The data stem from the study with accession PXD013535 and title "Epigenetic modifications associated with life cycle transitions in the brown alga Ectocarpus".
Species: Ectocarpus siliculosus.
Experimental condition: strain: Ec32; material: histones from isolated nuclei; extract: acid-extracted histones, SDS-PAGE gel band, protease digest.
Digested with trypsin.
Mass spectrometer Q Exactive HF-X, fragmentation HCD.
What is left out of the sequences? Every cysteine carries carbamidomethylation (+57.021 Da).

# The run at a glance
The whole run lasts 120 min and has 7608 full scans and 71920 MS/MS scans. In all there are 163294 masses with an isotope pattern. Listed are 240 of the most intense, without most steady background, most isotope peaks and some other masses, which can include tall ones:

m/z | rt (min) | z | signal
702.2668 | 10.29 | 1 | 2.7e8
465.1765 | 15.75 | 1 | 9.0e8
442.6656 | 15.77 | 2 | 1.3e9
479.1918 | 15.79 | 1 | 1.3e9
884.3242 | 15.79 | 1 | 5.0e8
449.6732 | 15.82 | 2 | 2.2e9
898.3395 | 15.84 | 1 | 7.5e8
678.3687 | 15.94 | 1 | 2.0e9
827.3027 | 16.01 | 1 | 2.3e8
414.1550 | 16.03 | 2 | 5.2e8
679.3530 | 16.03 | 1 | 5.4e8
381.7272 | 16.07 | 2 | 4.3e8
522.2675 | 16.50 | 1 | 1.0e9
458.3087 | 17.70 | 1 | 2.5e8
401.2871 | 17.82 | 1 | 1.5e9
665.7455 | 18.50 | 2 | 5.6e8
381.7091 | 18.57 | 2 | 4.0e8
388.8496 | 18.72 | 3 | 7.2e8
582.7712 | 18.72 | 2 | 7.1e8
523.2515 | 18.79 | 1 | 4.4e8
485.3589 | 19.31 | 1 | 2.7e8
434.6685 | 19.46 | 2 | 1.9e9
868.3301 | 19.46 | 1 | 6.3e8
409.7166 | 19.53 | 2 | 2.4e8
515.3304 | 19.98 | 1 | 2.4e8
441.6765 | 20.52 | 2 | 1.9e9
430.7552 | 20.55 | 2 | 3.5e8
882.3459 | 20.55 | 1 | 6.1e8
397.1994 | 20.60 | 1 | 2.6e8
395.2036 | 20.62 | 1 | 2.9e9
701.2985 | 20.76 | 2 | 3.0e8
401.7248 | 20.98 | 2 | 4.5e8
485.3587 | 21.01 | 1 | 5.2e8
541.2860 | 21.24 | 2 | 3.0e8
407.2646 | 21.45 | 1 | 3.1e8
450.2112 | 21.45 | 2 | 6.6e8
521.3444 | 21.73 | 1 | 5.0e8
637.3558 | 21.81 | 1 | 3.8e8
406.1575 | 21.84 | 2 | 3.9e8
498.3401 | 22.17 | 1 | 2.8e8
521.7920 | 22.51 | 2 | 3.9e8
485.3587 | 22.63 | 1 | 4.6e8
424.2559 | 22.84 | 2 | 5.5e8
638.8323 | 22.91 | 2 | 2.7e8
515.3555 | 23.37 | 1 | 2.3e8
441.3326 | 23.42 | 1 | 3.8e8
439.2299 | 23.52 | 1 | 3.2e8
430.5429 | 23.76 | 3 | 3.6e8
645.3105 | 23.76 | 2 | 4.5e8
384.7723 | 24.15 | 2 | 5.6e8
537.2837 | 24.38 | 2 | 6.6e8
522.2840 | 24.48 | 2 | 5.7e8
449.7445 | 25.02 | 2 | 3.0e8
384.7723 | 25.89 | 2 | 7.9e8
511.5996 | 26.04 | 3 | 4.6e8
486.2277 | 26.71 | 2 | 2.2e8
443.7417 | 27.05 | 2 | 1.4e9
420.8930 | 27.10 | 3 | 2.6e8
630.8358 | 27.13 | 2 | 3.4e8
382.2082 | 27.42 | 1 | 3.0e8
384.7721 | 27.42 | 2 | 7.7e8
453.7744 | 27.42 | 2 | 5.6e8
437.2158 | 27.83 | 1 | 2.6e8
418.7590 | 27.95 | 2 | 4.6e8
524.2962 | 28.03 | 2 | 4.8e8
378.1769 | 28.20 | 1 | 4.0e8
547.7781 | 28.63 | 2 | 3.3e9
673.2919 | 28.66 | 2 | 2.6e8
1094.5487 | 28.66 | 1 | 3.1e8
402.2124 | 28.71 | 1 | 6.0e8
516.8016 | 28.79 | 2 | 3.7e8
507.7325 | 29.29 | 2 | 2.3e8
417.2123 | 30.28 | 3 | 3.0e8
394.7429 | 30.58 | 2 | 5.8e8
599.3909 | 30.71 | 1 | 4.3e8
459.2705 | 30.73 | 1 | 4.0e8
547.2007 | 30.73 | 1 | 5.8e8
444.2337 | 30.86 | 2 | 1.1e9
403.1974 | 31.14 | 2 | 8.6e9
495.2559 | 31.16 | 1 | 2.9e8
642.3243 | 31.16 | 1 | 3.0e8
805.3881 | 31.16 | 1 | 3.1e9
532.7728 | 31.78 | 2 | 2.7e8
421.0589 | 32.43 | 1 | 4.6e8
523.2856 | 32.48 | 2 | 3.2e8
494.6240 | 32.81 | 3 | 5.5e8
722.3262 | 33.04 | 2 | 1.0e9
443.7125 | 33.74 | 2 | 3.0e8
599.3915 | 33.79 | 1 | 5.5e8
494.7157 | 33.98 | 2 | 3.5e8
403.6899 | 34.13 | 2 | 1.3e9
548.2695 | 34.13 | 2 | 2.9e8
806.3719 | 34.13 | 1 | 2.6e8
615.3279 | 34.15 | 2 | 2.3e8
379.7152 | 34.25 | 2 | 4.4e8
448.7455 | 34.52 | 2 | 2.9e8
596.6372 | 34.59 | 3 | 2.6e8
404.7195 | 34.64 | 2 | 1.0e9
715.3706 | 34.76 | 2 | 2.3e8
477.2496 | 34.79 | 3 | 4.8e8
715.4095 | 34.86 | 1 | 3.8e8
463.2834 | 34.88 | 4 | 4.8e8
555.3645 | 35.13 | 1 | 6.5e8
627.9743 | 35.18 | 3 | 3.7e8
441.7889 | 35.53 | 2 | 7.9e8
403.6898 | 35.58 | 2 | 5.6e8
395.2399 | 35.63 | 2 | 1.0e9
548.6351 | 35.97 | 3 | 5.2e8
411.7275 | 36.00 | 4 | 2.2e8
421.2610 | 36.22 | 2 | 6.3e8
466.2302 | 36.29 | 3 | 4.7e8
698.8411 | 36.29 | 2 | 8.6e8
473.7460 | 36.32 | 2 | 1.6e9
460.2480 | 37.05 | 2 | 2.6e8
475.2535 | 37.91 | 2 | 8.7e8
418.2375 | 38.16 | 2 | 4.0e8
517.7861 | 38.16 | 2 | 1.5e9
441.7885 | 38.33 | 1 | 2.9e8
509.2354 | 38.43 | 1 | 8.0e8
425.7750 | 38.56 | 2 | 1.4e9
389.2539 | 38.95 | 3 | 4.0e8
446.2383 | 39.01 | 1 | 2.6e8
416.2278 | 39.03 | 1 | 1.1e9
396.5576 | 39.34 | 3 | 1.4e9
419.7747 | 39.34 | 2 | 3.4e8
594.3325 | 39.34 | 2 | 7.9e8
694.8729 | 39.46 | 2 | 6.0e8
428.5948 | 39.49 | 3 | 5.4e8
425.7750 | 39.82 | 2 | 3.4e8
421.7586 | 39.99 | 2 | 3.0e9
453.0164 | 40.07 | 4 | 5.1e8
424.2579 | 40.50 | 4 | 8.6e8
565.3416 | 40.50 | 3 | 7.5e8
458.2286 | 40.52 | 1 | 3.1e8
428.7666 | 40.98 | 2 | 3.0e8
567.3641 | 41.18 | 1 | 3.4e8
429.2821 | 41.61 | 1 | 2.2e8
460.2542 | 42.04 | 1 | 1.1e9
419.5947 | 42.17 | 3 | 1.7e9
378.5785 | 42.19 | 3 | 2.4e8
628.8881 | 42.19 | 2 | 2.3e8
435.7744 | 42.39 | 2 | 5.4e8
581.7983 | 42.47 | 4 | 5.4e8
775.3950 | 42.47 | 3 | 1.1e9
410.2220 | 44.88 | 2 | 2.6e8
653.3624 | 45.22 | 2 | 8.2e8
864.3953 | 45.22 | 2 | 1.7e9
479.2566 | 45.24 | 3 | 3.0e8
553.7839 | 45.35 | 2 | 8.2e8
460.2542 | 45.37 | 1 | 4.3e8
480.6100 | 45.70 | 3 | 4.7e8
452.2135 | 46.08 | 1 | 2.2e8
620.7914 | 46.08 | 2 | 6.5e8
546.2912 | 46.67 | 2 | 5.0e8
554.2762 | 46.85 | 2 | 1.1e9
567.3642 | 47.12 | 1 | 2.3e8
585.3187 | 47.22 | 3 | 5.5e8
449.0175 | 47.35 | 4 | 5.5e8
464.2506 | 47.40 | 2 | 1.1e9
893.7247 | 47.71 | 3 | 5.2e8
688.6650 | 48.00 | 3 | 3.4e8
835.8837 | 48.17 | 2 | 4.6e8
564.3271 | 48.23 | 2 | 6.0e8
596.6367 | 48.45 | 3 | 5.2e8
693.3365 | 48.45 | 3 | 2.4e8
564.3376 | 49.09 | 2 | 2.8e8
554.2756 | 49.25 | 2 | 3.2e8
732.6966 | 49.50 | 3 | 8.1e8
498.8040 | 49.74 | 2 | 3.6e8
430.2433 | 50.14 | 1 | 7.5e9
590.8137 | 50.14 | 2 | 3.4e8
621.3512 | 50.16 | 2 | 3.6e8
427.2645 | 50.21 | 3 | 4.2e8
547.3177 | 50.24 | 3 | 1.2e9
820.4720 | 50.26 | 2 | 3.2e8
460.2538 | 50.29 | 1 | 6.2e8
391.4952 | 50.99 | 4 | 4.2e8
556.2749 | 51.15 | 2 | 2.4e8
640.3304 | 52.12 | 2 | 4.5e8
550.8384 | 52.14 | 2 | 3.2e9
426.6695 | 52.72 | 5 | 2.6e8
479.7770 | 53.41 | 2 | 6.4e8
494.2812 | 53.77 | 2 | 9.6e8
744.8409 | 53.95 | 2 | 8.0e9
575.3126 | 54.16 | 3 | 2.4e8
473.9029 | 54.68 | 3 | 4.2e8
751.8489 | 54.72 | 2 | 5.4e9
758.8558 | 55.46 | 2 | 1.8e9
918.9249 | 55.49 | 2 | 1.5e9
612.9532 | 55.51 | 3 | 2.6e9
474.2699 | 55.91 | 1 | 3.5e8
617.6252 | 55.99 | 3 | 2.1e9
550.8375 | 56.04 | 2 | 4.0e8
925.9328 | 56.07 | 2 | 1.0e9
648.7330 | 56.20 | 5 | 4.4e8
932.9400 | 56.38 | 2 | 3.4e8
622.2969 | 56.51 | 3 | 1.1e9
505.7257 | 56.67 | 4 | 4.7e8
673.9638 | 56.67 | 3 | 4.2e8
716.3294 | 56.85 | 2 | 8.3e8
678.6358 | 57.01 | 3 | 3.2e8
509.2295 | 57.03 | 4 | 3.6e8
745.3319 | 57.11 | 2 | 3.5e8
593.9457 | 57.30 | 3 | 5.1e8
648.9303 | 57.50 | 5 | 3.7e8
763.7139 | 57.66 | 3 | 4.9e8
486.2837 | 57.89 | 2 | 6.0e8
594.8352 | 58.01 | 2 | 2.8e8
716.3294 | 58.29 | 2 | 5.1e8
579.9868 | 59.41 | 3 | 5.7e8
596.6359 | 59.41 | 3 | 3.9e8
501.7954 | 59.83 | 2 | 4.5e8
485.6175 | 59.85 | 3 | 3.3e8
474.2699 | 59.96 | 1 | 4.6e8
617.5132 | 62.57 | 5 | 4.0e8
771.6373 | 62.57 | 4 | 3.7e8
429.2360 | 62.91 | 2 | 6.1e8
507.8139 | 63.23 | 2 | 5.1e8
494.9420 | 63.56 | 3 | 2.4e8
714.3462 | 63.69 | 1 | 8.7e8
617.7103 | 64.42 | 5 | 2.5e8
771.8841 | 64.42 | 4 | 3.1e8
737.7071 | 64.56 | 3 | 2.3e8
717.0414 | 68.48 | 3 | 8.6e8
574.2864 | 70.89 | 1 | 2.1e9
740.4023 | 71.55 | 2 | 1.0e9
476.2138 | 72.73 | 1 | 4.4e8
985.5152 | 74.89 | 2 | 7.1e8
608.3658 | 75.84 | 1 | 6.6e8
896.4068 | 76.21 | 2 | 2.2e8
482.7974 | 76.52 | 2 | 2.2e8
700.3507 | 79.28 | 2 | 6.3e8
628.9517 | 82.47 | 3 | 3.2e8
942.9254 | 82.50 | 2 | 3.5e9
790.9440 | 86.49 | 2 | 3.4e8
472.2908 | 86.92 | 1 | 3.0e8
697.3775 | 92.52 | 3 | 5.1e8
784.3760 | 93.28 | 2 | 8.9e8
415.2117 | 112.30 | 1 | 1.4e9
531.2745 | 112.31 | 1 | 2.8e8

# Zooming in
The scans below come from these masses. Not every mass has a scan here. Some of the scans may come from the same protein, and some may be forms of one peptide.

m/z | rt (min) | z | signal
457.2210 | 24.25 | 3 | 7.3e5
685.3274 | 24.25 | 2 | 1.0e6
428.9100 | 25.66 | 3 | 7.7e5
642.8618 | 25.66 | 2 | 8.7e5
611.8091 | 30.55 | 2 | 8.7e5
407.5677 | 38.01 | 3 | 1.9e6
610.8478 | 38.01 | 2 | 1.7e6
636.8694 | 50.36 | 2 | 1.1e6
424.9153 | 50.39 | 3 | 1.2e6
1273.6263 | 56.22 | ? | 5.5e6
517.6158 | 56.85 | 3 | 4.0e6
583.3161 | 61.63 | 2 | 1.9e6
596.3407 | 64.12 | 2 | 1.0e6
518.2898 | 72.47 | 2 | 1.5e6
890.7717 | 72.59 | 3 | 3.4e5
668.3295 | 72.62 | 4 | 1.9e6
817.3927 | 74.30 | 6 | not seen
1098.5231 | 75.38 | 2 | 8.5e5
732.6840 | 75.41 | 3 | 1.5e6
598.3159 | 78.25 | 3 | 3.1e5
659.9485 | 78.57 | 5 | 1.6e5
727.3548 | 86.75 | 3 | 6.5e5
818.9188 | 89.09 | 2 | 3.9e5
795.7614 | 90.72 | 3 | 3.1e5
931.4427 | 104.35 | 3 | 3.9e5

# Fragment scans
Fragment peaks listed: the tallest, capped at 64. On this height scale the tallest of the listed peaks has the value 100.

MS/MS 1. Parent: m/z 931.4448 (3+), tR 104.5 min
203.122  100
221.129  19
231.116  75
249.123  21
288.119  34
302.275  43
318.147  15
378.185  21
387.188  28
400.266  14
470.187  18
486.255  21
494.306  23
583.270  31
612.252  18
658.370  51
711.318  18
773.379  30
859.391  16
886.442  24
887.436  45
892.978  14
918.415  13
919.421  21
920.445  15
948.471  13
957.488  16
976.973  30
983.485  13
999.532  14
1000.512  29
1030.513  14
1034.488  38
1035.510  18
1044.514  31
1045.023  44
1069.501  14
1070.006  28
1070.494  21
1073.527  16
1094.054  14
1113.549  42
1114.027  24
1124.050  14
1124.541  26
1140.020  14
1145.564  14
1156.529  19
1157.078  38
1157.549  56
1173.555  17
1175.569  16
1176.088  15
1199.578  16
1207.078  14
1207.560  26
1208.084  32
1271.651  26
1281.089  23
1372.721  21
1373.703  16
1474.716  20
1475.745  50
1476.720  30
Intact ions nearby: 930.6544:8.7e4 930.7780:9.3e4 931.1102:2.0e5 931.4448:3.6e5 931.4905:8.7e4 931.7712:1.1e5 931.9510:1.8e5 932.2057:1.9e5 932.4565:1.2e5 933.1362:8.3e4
Top hit: no confident match

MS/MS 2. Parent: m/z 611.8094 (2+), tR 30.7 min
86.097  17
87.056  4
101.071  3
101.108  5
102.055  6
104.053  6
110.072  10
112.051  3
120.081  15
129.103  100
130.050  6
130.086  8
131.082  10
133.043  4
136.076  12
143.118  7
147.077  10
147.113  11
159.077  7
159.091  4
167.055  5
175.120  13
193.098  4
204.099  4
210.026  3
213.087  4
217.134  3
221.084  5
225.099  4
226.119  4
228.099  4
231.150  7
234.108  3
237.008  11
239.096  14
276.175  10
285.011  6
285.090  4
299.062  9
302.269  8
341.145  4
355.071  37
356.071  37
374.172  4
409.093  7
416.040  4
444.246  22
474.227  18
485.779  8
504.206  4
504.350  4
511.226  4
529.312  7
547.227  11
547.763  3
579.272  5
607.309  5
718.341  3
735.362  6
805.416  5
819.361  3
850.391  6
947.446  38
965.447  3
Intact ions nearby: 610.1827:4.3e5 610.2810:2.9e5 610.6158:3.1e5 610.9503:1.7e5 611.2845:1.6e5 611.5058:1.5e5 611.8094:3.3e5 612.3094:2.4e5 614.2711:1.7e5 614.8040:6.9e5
Top hit: KFPDQYPAEK (almost certain, 99%)
From: TLDc domain-containing protein (Esi_0010_0088, D8LBZ9)
Peaks accounted for:
* 101.071 = Imm-Q
* 101.108 = a1
* 102.055 = Imm-E
* 120.081 = Imm-F
* 129.103 = y1-H2O
* 130.086 = y1-NH3
* 136.076 = Imm-Y
* 147.113 = y1
* 276.175 = b2
* 341.145 = int. PDQ
* 444.246 = y4
* 474.227 = b8 2+
* 504.206 = int. PDQY
* 547.763 = y9 2+
* 607.309 = y5
* 718.341 = y6-NH3
* 735.362 = y6
* 850.391 = y7
* 947.446 = b8

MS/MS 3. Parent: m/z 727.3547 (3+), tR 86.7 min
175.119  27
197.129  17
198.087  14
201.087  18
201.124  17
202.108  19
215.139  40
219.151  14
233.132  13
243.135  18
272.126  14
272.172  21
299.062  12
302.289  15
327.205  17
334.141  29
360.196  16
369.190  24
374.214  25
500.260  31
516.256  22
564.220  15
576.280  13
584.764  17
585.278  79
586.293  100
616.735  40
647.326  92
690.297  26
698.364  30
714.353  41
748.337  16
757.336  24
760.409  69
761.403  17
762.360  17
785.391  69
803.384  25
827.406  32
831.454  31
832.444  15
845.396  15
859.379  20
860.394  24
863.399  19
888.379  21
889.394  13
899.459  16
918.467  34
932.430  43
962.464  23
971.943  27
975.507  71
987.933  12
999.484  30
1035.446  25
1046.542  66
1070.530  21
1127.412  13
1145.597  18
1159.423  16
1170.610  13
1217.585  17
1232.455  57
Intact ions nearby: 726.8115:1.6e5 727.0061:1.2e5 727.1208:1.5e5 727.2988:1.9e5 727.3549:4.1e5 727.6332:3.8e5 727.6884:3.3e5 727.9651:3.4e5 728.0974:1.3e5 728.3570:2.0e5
Top hit: EIAEAGADMFVAGSAIFNNPR (almost certain, 98%)
From: Ribulose-phosphate 3-epimerase (RPE, D8LBH8)
Peaks accounted for:
* 175.119 = y1
* 215.139 = a2
* 243.135 = b2
* 272.126 = int. AEA
* 272.172 = y2
* 369.190 = y3-NH3
* 500.260 = y4
* 647.326 = y5
* 757.336 = b8
* 760.409 = y6
* 831.454 = y7
* 888.379 = b9
* 918.467 = y8
* 975.507 = y9
* 1035.446 = b10
* 1046.542 = y10
* 1145.597 = y11

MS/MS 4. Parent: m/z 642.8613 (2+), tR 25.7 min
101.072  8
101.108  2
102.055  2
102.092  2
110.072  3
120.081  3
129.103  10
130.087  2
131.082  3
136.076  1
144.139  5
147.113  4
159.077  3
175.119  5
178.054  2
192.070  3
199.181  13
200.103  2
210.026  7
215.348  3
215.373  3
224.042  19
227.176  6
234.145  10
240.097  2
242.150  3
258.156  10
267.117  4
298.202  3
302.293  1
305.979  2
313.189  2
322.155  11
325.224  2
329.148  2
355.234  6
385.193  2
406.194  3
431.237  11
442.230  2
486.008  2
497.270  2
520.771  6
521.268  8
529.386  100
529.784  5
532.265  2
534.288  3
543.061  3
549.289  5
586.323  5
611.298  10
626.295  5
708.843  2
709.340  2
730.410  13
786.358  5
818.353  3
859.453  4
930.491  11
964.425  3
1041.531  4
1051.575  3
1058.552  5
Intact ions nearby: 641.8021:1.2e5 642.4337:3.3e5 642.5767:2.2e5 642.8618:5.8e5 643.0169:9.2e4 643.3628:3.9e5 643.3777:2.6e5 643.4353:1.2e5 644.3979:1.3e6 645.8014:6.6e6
Top hit: ILQAEPVKGDSK (almost certain, 99%)
From: TLDc domain-containing protein (Esi_0010_0088, D8LBZ9)
Peaks accounted for:
* 101.072 = Imm-Q
* 101.108 = Imm-K
* 102.055 = Imm-E
* 129.103 = y1-H2O
* 130.087 = y1-NH3
* 147.113 = y1
* 199.181 = a2
* 227.176 = b2
* 234.145 = y2
* 313.189 = int. LQA
* 325.224 = int. PVK
* 329.148 = int. QAE
* 355.234 = b3
* 406.194 = y4
* 442.230 = int. LQAE
* 497.270 = int. PVKGD
* 520.771 = y10-H2O 2+
* 521.268 = y10-NH3 2+
* 534.288 = y5
* 586.323 = y11 2+
* 730.410 = y7
* 859.453 = y8
* 930.491 = y9
* 1041.531 = y10-NH3
* 1051.575 = b10
* 1058.552 = y10

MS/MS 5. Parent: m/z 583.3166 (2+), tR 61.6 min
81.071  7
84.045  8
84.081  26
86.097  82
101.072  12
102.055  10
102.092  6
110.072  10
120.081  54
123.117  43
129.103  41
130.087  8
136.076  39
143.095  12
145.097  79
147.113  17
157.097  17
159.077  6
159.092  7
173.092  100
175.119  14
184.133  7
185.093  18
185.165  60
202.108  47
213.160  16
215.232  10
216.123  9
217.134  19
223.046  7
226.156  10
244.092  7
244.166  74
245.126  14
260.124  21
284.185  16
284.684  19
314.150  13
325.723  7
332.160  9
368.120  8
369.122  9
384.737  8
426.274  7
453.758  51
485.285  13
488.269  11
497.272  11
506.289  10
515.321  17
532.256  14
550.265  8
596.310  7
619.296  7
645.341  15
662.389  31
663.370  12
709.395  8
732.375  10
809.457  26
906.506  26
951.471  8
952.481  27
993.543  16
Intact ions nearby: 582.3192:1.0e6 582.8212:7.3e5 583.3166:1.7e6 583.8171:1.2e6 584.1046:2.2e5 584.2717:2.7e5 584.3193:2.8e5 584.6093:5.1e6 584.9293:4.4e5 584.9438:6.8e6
Top hit: TASPFFGTIPK (almost certain, 99%)
From: PCI domain-containing protein (Esi_0244_0005, D7FT21)
Peaks accounted for:
* 84.081 = Imm-K-NH3
* 86.097 = Imm-L/I
* 120.081 = Imm-F
* 129.103 = y1-H2O
* 130.087 = y1-NH3
* 145.097 = a2
* 147.113 = y1
* 157.097 = int. SP-CO
* 159.077 = int. AS
* 173.092 = b2
* 185.093 = int. SP
* 226.156 = y2-H2O
* 244.166 = y2
* 260.124 = b3
* 314.150 = int. SPF-H2O
* 332.160 = int. SPF
* 453.758 = y8 2+
* 488.269 = y9-H2O 2+
* 497.272 = y9 2+
* 515.321 = y5
* 550.265 = int. PFFGT
* 662.389 = y6
* 809.457 = y7
* 906.506 = y8
* 993.543 = y9

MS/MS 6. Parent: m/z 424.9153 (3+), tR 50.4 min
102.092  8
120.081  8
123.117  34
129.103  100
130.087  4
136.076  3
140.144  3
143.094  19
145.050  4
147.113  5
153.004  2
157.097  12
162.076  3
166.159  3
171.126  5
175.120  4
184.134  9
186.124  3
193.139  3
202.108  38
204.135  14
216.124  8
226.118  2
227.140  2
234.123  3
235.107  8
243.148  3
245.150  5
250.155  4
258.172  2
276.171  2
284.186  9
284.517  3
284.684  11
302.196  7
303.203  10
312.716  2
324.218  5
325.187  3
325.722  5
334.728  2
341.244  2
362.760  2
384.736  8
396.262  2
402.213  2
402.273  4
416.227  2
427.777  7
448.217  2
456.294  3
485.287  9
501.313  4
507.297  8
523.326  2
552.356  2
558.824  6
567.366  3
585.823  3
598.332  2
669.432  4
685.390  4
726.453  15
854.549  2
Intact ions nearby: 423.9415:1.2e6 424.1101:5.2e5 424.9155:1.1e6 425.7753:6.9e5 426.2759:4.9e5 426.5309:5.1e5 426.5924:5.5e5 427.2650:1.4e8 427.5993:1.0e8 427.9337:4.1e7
Top hit: GVDFKGPGLVVGK (almost certain, 99%)
From: TLDc domain-containing protein (Esi_0010_0088, D8LBZ9)
Peaks accounted for:
* 120.081 = Imm-F
* 129.103 = a2
* 130.087 = y1-NH3
* 147.113 = y1
* 157.097 = b2
* 186.124 = y2-H2O
* 204.135 = y2
* 276.171 = int. FK
* 303.203 = y3
* 325.187 = int. GPGL
* 402.273 = y4
* 427.777 = y9 2+
* 448.217 = int. DFKG
* 501.313 = y10 2+
* 523.326 = int. PGLVVG
* 558.824 = y11 2+
* 669.432 = y7
* 726.453 = y8
* 854.549 = y9

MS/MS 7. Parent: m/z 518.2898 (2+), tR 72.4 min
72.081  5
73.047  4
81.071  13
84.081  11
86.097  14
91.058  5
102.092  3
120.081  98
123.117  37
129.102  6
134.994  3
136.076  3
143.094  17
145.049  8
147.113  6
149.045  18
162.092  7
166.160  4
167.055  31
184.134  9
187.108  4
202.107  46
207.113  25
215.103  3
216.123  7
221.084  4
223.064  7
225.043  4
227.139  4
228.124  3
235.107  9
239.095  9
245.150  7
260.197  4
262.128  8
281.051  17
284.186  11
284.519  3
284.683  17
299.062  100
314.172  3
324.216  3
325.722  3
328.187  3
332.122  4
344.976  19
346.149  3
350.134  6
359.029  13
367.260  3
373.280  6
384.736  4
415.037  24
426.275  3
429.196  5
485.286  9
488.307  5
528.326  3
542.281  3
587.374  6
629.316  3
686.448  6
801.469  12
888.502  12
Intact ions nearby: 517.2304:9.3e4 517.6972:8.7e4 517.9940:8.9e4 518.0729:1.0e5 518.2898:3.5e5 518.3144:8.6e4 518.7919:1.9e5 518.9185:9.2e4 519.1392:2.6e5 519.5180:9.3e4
Top hit: FSDVVDLLK (almost certain, 99%)
From: PCI domain-containing protein (Esi_0244_0005, D7FT21)
Peaks accounted for:
* 72.081 = Imm-V
* 84.081 = Imm-K-NH3
* 86.097 = Imm-L/I
* 120.081 = Imm-F
* 129.102 = y1-H2O
* 147.113 = y1
* 207.113 = a2
* 235.107 = b2
* 260.197 = y2
* 314.172 = int. DVV
* 328.187 = int. VDL
* 332.122 = b3-H2O
* 350.134 = b3
* 373.280 = y3
* 429.196 = int. DVVD
* 488.307 = y4
* 587.374 = y5
* 686.448 = y6
* 801.469 = y7
* 888.502 = y8

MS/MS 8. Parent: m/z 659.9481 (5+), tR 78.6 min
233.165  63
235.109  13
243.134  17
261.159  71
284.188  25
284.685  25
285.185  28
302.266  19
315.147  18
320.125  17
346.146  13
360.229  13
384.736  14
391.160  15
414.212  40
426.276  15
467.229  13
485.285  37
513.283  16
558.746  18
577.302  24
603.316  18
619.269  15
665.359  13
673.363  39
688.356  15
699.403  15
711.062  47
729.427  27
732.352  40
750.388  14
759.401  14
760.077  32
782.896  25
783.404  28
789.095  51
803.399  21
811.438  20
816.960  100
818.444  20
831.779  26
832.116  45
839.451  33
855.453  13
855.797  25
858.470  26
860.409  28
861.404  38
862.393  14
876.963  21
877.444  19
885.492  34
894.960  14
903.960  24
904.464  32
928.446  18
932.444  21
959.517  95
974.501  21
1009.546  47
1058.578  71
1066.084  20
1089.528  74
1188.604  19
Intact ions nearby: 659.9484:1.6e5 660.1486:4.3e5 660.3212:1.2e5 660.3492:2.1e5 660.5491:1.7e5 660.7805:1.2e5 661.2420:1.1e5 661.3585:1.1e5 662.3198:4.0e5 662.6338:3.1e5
Top hit: IVGDFAEAGASFITFHPEASPHVDRTLGLIK (highly likely, 90%)
From: Ribulose-phosphate 3-epimerase (RPE, D8LBH8)
Peaks accounted for:
* 320.125 = int. GDF
* 391.160 = int. GDFA
* 603.316 = b6
* 673.363 = y18 3+
* 711.062 = y19 3+
* 732.352 = b7
* 760.077 = y20 3+
* 789.095 = y21 3+
* 803.399 = b8
* 816.960 = y15 2+
* 831.779 = y23 3+
* 832.116 = y23 3+ 13C
* 855.453 = y24 3+
* 860.409 = b9
* 876.963 = y16-NH3 2+
* 885.492 = y16 2+
* 1009.546 = y18 2+
* 1066.084 = y19 2+

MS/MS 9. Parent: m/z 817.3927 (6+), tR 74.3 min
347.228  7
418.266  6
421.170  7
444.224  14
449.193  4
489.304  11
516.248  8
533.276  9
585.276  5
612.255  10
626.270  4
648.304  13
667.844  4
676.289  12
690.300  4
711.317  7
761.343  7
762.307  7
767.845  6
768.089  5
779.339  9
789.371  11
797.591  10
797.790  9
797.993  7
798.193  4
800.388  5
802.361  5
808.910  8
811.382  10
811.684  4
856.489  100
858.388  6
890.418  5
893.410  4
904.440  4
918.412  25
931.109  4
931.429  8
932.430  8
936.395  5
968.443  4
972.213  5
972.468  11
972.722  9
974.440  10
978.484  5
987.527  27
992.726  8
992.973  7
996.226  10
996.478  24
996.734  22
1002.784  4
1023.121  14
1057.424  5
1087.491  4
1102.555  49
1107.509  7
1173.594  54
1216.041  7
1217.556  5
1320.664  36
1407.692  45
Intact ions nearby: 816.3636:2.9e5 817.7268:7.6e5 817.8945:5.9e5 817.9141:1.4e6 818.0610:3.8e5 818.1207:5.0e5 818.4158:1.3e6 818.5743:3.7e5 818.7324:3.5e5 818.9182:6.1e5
Top hit: unknown

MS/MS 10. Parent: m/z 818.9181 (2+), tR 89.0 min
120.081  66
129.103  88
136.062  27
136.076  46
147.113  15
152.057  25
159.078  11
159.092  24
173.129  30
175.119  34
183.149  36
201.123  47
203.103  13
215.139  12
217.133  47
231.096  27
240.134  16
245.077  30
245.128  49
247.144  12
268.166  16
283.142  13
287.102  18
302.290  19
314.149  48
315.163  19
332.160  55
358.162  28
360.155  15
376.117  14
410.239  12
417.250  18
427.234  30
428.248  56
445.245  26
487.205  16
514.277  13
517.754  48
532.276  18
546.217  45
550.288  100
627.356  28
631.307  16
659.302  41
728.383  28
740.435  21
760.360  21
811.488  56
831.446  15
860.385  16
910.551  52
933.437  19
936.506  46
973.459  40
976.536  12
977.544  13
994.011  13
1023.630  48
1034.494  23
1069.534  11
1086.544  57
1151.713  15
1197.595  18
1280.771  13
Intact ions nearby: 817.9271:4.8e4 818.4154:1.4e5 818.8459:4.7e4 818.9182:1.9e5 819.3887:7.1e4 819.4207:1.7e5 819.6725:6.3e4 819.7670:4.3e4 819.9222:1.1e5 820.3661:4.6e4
Top hit: GEKIPFDDAIPFSLS selected as M+1 (highly likely, 85%)
From: TLDc domain-containing protein (Esi_0010_0088, D8LBZ9)
Peaks accounted for:
* 120.081 = Imm-F
* 159.078 = a2
* 201.123 = y2-H2O
* 314.149 = int. PFS-H2O
* 315.163 = b3
* 332.160 = int. PFS
* 360.155 = int. PFD
* 410.239 = b4-H2O
* 428.248 = b4
* 445.245 = int. IPFS
* 532.276 = y5-H2O
* 546.217 = int. PFDDA
* 550.288 = y5
* 659.302 = int. PFDDAI
* 973.459 = b9
* 1086.544 = b10

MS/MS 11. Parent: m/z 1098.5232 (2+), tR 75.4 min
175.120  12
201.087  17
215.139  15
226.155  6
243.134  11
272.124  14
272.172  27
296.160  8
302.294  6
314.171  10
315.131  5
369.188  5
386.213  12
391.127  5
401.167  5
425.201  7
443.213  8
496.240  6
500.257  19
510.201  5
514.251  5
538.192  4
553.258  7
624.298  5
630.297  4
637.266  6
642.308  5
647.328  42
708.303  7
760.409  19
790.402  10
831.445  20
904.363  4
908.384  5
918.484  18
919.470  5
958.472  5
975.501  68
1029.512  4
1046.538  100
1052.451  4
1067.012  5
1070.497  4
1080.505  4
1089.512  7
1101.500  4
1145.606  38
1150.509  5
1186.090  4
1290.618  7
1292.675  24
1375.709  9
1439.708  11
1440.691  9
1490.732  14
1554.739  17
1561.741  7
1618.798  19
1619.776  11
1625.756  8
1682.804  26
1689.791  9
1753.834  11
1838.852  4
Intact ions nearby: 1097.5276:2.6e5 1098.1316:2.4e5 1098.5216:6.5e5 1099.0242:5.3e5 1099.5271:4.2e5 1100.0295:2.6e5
Compared with scan 3, the neutral mass is about 15.99 Da heavier. Shared peaks include that scan's y4, y5, y6, y7, y8, y9, y10 and y11. Moved by the same mass: scan 3's b9 to 904.363.
Top hit: EIAEAGADM[Oxidation]FVAGSAIFNNPR (almost certain, 99%)
From: Ribulose-phosphate 3-epimerase (RPE, D8LBH8)
Peaks accounted for:
* 175.120 = y1
* 201.087 = int. AE
* 215.139 = a2
* 243.134 = b2
* 272.124 = int. AEA
* 272.172 = y2
* 296.160 = b3-H2O
* 314.171 = b3
* 315.131 = int. AGAD
* 369.188 = y3-NH3
* 386.213 = y3
* 391.127 = int. GADM[Oxidation]
* 425.201 = b4-H2O
* 443.213 = b4
* 496.240 = b5-H2O
* 500.257 = y4
* 514.251 = b5
* 553.258 = b6-H2O
* 624.298 = b7-H2O
* 630.297 = y5-NH3
* 642.308 = b7
* 647.328 = y5
* 760.409 = y6
* 831.445 = y7
* 904.363 = b9
* 918.484 = y8
* 958.472 = y9-NH3
* 975.501 = y9
* 1029.512 = y10-NH3
* 1046.538 = y10
* 1089.512 = precursor-H2O 2+
* 1145.606 = y11
* 1150.509 = b11
* 1292.675 = y12
* 1375.709 = y13-CH4SO
* 1439.708 = y13
* 1490.732 = y14-CH4SO
* 1554.739 = y14
* 1618.798 = y16-CH4SO
* 1682.804 = y16
* 1753.834 = y17

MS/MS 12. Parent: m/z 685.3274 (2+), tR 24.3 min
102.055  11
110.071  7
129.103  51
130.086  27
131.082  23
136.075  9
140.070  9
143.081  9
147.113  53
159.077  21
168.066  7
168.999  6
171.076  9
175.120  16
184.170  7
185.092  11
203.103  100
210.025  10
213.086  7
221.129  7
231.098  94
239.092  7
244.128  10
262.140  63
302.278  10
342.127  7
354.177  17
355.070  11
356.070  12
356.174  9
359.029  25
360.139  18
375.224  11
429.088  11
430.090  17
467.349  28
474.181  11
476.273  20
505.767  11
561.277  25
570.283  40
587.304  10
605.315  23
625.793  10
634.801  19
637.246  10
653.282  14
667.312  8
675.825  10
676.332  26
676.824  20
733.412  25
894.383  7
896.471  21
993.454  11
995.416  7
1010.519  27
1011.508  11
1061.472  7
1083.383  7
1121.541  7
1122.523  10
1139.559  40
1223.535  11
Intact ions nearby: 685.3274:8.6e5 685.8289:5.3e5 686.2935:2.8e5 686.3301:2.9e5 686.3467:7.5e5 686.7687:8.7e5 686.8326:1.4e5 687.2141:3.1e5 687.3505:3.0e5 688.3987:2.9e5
Top hit: TEENYKETIDK (almost certain, 99%)
From: Ribulose-phosphate 3-epimerase (RPE, D8LBH8)
Peaks accounted for:
* 102.055 = Imm-E
* 129.103 = y1-H2O
* 130.086 = y1-NH3
* 136.075 = Imm-Y
* 147.113 = y1
* 203.103 = a2
* 213.086 = b2-H2O
* 231.098 = b2
* 244.128 = y2-H2O
* 262.140 = y2
* 342.127 = b3-H2O
* 360.139 = b3
* 375.224 = y3
* 474.181 = b4
* 476.273 = y4
* 505.767 = y8 2+
* 561.277 = y9-H2O 2+
* 570.283 = y9 2+
* 587.304 = y5-H2O
* 605.315 = y5
* 625.793 = y10-H2O 2+
* 634.801 = y10 2+
* 637.246 = b5
* 676.332 = precursor-H2O 2+
* 676.824 = precursor-NH3 2+
* 733.412 = y6
* 894.383 = b7
* 896.471 = y7
* 1010.519 = y8
* 1121.541 = y9-H2O
* 1122.523 = y9-NH3
* 1139.559 = y9
* 1223.535 = b10

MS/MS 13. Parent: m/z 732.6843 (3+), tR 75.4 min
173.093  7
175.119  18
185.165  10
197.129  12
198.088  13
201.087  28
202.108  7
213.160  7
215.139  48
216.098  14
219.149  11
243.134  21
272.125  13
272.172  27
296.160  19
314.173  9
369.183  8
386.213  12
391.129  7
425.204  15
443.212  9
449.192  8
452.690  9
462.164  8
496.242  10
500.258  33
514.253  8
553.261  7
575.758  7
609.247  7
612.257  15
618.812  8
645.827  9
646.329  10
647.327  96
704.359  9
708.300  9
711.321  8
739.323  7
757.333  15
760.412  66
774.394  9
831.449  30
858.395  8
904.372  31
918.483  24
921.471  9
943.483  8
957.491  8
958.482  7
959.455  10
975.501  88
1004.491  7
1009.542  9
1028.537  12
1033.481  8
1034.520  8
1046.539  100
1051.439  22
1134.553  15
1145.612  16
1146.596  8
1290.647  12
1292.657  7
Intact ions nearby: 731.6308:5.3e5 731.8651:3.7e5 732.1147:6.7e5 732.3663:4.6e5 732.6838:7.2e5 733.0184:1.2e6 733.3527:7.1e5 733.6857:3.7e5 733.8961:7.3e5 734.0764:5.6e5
The same neutral mass as scan 11, in a different charge state and at about the same time. Recurring here: scan 11's y4, y5, y6, y7, y8, y9, y10 and y11.
Top hit: EIAEAGADM[Oxidation]FVAGSAIFNNPR (almost certain, 99%)
From: Ribulose-phosphate 3-epimerase (RPE, D8LBH8)
Peaks accounted for:
* 173.093 = int. AE-CO
* 175.119 = y1
* 198.088 = int. AGS-H2O
* 201.087 = int. AE
* 215.139 = a2
* 216.098 = int. AGS
* 243.134 = b2
* 272.125 = int. AEA
* 272.172 = y2
* 296.160 = b3-H2O
* 314.173 = b3
* 369.183 = y3-NH3
* 386.213 = y3
* 391.129 = int. GADM[Oxidation]
* 425.204 = b4-H2O
* 443.212 = b4
* 496.242 = b5-H2O
* 500.258 = y4
* 514.253 = b5
* 553.261 = b6-H2O
* 647.327 = y5
* 739.323 = b8-H2O
* 757.333 = b8
* 760.412 = y6
* 831.449 = y7
* 904.372 = b9
* 918.483 = y8
* 957.491 = y9-H2O
* 958.482 = y9-NH3
* 975.501 = y9
* 1028.537 = y10-H2O
* 1046.539 = y10
* 1051.439 = b10
* 1145.612 = y11

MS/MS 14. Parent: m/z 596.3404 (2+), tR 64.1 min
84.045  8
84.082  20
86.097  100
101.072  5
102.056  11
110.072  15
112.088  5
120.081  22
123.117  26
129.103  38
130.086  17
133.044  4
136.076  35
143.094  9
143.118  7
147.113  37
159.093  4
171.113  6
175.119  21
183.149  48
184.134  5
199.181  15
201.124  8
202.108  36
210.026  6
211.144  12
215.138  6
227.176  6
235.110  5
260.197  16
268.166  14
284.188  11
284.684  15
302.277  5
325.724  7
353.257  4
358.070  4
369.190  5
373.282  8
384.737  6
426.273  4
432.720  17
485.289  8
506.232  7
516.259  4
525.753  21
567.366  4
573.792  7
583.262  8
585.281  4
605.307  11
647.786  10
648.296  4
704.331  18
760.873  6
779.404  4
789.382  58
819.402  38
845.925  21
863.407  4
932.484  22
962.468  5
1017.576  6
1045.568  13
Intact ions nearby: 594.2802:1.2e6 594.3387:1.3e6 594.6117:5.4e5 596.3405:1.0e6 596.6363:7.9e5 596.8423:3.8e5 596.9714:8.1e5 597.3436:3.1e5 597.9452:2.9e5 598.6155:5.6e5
Compared with scan 7, this peptide measures about 156.10 Da heavier. The peaks in common include that scan's y1, y2 and y3. Moved by the same mass: scan 7's b3 to 506.232 (b4 here).
Top hit: RFSDVVDLLK (almost certain, 98%)
From: PCI domain-containing protein (Esi_0244_0005, D7FT21)
Peaks accounted for:
* 84.082 = Imm-K-NH3
* 86.097 = Imm-L/I
* 112.088 = Imm-R-NH3
* 120.081 = Imm-F
* 129.103 = y1-H2O
* 130.086 = y1-NH3
* 147.113 = y1
* 260.197 = y2
* 373.282 = y3
* 506.232 = b4
* 605.307 = b5
* 819.402 = b7
* 932.484 = b8
* 1017.576 = a9
* 1045.568 = b9

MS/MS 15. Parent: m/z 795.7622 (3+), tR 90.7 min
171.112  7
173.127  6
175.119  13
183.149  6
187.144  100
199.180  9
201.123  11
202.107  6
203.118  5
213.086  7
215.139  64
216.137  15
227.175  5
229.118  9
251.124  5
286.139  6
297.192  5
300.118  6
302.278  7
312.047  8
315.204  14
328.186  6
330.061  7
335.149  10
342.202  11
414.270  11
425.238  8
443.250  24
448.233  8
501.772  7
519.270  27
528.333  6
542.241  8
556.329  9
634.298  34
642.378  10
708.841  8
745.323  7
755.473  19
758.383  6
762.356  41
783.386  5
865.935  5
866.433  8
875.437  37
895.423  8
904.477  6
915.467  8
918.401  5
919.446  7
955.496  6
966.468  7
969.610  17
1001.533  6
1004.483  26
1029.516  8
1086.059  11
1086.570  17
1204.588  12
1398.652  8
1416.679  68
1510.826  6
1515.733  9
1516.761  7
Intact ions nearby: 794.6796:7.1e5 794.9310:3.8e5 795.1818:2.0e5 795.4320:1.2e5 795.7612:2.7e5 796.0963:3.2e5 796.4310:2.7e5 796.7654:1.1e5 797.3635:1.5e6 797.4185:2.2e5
Top hit: TIIDIVSKVPDSLELQDALCR (almost certain, 99%)
From: PCI domain-containing protein (Esi_0244_0005, D7FT21)
Peaks accounted for:
* 173.127 = int. SL-CO
* 175.119 = y1
* 187.144 = a2
* 199.180 = int. II-CO
* 201.123 = int. SL
* 213.086 = int. PD
* 215.139 = b2
* 227.175 = int. II
* 229.118 = int. ID
* 297.192 = int. VSK-H2O
* 300.118 = int. PDS
* 315.204 = int. VSK
* 328.186 = int. DIV
* 335.149 = y2
* 342.202 = int. IID
* 414.270 = int. VSKV
* 425.238 = b4-H2O
* 443.250 = b4
* 448.233 = y3
* 519.270 = y4
* 542.241 = int. PDSLE
* 556.329 = b5
* 634.298 = y5
* 708.841 = y12 2+
* 745.323 = y6-NH3
* 758.383 = y13 2+
* 762.356 = y6
* 865.935 = y15 2+
* 866.433 = y15 2+ 13C
* 875.437 = y7
* 915.467 = y16 2+
* 969.610 = b9
* 1004.483 = y8
* 1029.516 = y18 2+
* 1086.059 = y19 2+
* 1086.570 = y19 2+ 13C
* 1204.588 = y10
* 1398.652 = y12-H2O
* 1416.679 = y12
* 1510.826 = b14
* 1515.733 = y13

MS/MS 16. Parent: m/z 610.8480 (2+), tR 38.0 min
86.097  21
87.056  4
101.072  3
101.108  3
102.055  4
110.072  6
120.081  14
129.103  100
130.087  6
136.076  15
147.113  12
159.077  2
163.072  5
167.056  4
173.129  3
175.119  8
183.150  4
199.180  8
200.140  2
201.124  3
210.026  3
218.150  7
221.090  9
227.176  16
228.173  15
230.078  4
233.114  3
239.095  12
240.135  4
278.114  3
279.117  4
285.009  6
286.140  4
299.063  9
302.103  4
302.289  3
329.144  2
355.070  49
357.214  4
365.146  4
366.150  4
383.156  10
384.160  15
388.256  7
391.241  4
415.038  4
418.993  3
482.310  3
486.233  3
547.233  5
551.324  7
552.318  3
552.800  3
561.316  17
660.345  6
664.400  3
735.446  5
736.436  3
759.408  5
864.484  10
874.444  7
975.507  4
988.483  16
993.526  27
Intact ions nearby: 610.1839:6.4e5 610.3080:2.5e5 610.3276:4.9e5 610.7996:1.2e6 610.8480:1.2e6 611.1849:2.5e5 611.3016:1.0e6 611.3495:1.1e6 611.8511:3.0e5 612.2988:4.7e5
Top hit: VKEEAIYGLAK (almost certain, 99%)
From: PCI domain-containing protein (Esi_0244_0005, D7FT21)
Peaks accounted for:
* 86.097 = Imm-L/I
* 101.108 = Imm-K
* 102.055 = Imm-E
* 129.103 = y1-H2O
* 130.087 = y1-NH3
* 136.076 = Imm-Y
* 147.113 = y1
* 200.140 = y2-H2O
* 201.124 = y2-NH3
* 218.150 = y2
* 228.173 = b2
* 357.214 = b3
* 388.256 = y4
* 551.324 = y5
* 552.800 = y10-NH3 2+
* 561.316 = y10 2+
* 664.400 = y6
* 735.446 = y7
* 864.484 = y8
* 975.507 = y9-H2O
* 993.526 = y9

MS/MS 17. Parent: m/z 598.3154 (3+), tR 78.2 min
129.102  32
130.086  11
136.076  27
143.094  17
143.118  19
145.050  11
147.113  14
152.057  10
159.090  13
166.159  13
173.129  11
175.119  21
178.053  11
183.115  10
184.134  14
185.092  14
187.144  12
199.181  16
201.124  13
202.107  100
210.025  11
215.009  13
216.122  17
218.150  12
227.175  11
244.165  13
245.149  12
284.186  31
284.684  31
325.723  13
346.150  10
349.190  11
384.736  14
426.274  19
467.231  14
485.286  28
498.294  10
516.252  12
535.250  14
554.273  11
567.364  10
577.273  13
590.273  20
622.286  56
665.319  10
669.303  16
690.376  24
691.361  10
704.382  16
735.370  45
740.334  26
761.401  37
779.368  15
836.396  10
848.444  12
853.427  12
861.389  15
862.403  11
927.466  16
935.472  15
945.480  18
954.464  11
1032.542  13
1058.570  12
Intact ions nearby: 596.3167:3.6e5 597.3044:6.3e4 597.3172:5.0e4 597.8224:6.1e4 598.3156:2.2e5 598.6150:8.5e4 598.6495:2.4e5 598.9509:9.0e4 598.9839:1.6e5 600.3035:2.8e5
Top hit: KDFWIAPSILSADMAK (almost certain, 99%)
From: Ribulose-phosphate 3-epimerase (RPE, D8LBH8)
Peaks accounted for:
* 129.102 = y1-H2O
* 130.086 = y1-NH3
* 147.113 = y1
* 159.090 = Imm-W
* 201.124 = y2-NH3
* 218.150 = y2
* 349.190 = y3
* 498.294 = int. PSILS
* 535.250 = y5
* 577.273 = b4
* 622.286 = y6
* 735.370 = y7
* 761.401 = b6
* 848.444 = y8
* 927.466 = b8-H2O
* 935.472 = y9
* 945.480 = b8
* 1032.542 = y10
* 1058.570 = b9

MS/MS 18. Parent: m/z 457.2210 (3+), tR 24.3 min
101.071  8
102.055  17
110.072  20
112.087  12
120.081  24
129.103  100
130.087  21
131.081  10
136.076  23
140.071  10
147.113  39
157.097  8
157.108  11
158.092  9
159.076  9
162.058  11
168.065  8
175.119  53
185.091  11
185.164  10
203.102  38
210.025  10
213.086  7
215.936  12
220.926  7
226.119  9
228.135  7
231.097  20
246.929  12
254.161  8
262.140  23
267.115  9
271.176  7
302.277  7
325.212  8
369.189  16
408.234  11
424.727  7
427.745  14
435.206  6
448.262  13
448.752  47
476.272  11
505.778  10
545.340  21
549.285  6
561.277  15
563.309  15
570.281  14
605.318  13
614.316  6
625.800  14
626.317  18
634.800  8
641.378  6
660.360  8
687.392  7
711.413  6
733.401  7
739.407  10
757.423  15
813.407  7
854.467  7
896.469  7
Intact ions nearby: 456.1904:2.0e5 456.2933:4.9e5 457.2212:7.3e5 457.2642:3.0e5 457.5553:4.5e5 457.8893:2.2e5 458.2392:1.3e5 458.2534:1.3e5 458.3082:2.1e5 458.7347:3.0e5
The same neutral mass as scan 12, at another charge and at about the same time. Recurring here: that scan's y1, y2, y4, y5, y6, y7, y9 2+ and y10 2+.
Top hit: TEENYKETIDK (almost certain, 99%)
From: Ribulose-phosphate 3-epimerase (RPE, D8LBH8)
Peaks accounted for:
* 102.055 = Imm-E
* 129.103 = y1-H2O
* 130.087 = y1-NH3
* 136.076 = Imm-Y
* 147.113 = y1
* 203.102 = a2
* 213.086 = b2-H2O
* 231.097 = b2
* 262.140 = y2
* 476.272 = y4
* 561.277 = y9-H2O 2+
* 570.281 = y9 2+
* 605.318 = y5
* 625.800 = y10-H2O 2+
* 634.800 = y10 2+
* 733.401 = y6
* 896.469 = y7
Likely interfering peptide: RPDGSLIR/2 at m/z 457.26, with y1 175.119, b2 254.161, b3 369.189, y5 545.340, b7 739.407, y7 757.423

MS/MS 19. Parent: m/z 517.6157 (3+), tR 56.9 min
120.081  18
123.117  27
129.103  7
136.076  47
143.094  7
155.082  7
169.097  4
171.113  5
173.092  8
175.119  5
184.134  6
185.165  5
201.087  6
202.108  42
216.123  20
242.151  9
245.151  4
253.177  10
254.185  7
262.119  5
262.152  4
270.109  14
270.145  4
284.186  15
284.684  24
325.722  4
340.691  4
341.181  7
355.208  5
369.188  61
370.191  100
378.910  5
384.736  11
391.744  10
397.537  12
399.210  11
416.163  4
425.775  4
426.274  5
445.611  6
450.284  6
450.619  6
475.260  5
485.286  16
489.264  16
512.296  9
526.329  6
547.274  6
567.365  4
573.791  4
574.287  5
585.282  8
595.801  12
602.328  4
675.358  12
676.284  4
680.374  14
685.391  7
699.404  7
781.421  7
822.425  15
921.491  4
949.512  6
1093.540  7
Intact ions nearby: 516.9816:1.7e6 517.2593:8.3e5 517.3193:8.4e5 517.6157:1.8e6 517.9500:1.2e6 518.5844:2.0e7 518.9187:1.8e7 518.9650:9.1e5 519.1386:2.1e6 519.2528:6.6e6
Top hit: AGLVFNPATPLDHAK (highly likely, 90%)
From: Ribulose-phosphate 3-epimerase (RPE, D8LBH8)
Peaks accounted for:
* 120.081 = Imm-F
* 129.103 = y1-H2O
* 242.151 = b3
* 340.691 = y6 2+
* 355.208 = y3
* 475.260 = y9 2+
* 602.328 = b6
* 680.374 = y6
* 781.421 = y7
* 949.512 = y9

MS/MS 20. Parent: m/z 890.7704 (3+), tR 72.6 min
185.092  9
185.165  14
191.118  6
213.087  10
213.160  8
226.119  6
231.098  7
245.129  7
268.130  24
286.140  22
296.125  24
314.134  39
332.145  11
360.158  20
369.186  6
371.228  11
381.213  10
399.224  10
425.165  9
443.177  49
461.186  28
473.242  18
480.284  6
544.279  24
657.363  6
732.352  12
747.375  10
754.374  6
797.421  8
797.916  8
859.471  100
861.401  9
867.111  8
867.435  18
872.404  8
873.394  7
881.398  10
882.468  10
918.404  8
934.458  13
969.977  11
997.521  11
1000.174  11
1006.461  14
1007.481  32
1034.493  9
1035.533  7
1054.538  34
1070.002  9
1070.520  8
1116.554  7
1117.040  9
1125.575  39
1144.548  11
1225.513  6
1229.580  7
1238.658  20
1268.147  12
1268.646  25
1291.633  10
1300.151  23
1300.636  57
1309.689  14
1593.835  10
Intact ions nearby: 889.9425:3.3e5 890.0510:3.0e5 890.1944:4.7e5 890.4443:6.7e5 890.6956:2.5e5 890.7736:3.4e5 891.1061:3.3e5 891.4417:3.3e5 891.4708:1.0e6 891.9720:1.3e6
Top hit: IVGDFAEAGASFITFHPEASPHVDR (highly likely, 90%)
From: Ribulose-phosphate 3-epimerase (RPE, D8LBH8)
Peaks accounted for:
* 185.165 = a2
* 213.160 = b2
* 732.352 = b7
* 934.458 = y17 2+
* 969.977 = y18 2+
* 1007.481 = y9
* 1034.493 = y19 2+
* 1070.002 = y20 2+
* 1144.548 = y10
* 1229.580 = y23 2+
* 1291.633 = y11

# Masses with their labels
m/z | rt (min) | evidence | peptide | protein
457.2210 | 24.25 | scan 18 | TEENYKETIDK | RPE
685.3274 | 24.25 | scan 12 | TEENYKETIDK | RPE
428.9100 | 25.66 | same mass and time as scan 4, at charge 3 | ILQAEPVKGDSK | TLDc domain-containing protein (D8LBZ9)
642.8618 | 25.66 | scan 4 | ILQAEPVKGDSK | TLDc domain-containing protein (D8LBZ9)
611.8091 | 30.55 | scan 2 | KFPDQYPAEK | TLDc domain-containing protein (D8LBZ9)
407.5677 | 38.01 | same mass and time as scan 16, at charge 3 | VKEEAIYGLAK | PCI domain-containing protein (D7FT21)
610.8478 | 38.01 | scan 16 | VKEEAIYGLAK | PCI domain-containing protein (D7FT21)
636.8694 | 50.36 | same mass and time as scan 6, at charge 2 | GVDFKGPGLVVGK | TLDc domain-containing protein (D8LBZ9)
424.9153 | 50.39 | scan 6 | GVDFKGPGLVVGK | TLDc domain-containing protein (D8LBZ9)
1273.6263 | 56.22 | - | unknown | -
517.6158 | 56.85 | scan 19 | AGLVFNPATPLDHAK | RPE
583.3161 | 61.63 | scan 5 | TASPFFGTIPK | PCI domain-containing protein (D7FT21)
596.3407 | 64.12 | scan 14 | RFSDVVDLLK | PCI domain-containing protein (D7FT21)
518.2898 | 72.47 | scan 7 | FSDVVDLLK | PCI domain-containing protein (D7FT21)
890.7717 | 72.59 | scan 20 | IVGDFAEAGASFITFHPEASPHVDR | RPE
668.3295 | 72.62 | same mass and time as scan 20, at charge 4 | IVGDFAEAGASFITFHPEASPHVDR | RPE
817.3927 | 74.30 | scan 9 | unknown | -
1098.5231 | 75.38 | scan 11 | EIAEAGADM[Oxidation]FVAGSAIFNNPR | RPE
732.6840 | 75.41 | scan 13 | EIAEAGADM[Oxidation]FVAGSAIFNNPR | RPE
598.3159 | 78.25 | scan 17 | KDFWIAPSILSADMAK | RPE
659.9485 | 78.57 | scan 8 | IVGDFAEAGASFITFHPEASPHVDRTLGLIK | RPE
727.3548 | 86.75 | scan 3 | EIAEAGADMFVAGSAIFNNPR | RPE
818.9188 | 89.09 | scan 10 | GEKIPFDDAIPFSLS selected as M+1 | TLDc domain-containing protein (D8LBZ9)
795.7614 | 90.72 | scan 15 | TIIDIVSKVPDSLELQDALCR | PCI domain-containing protein (D7FT21)
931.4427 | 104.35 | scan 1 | unknown | -

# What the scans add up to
- Scans 2, 4, 6 and 10: 4 peptides of TLDc domain-containing protein (Esi_0010_0088, D8LBZ9). These scans cover residues 111-132, 170-182 and 308-322 of its 322 residues.
- Scans 3, 8, 11, 12, 13, 17, 18, 19 and 20: 6 peptides of Ribulose-phosphate 3-epimerase (RPE, D8LBH8). These scans cover residues 49-64, 124-154, 160-174 and 234-265 of its 276 residues.
- Scans 5, 7, 14, 15 and 16: 5 peptides of PCI domain-containing protein (Esi_0244_0005, D7FT21). These scans cover residues 70-80, 87-107 and 116-136 of its 450 residues.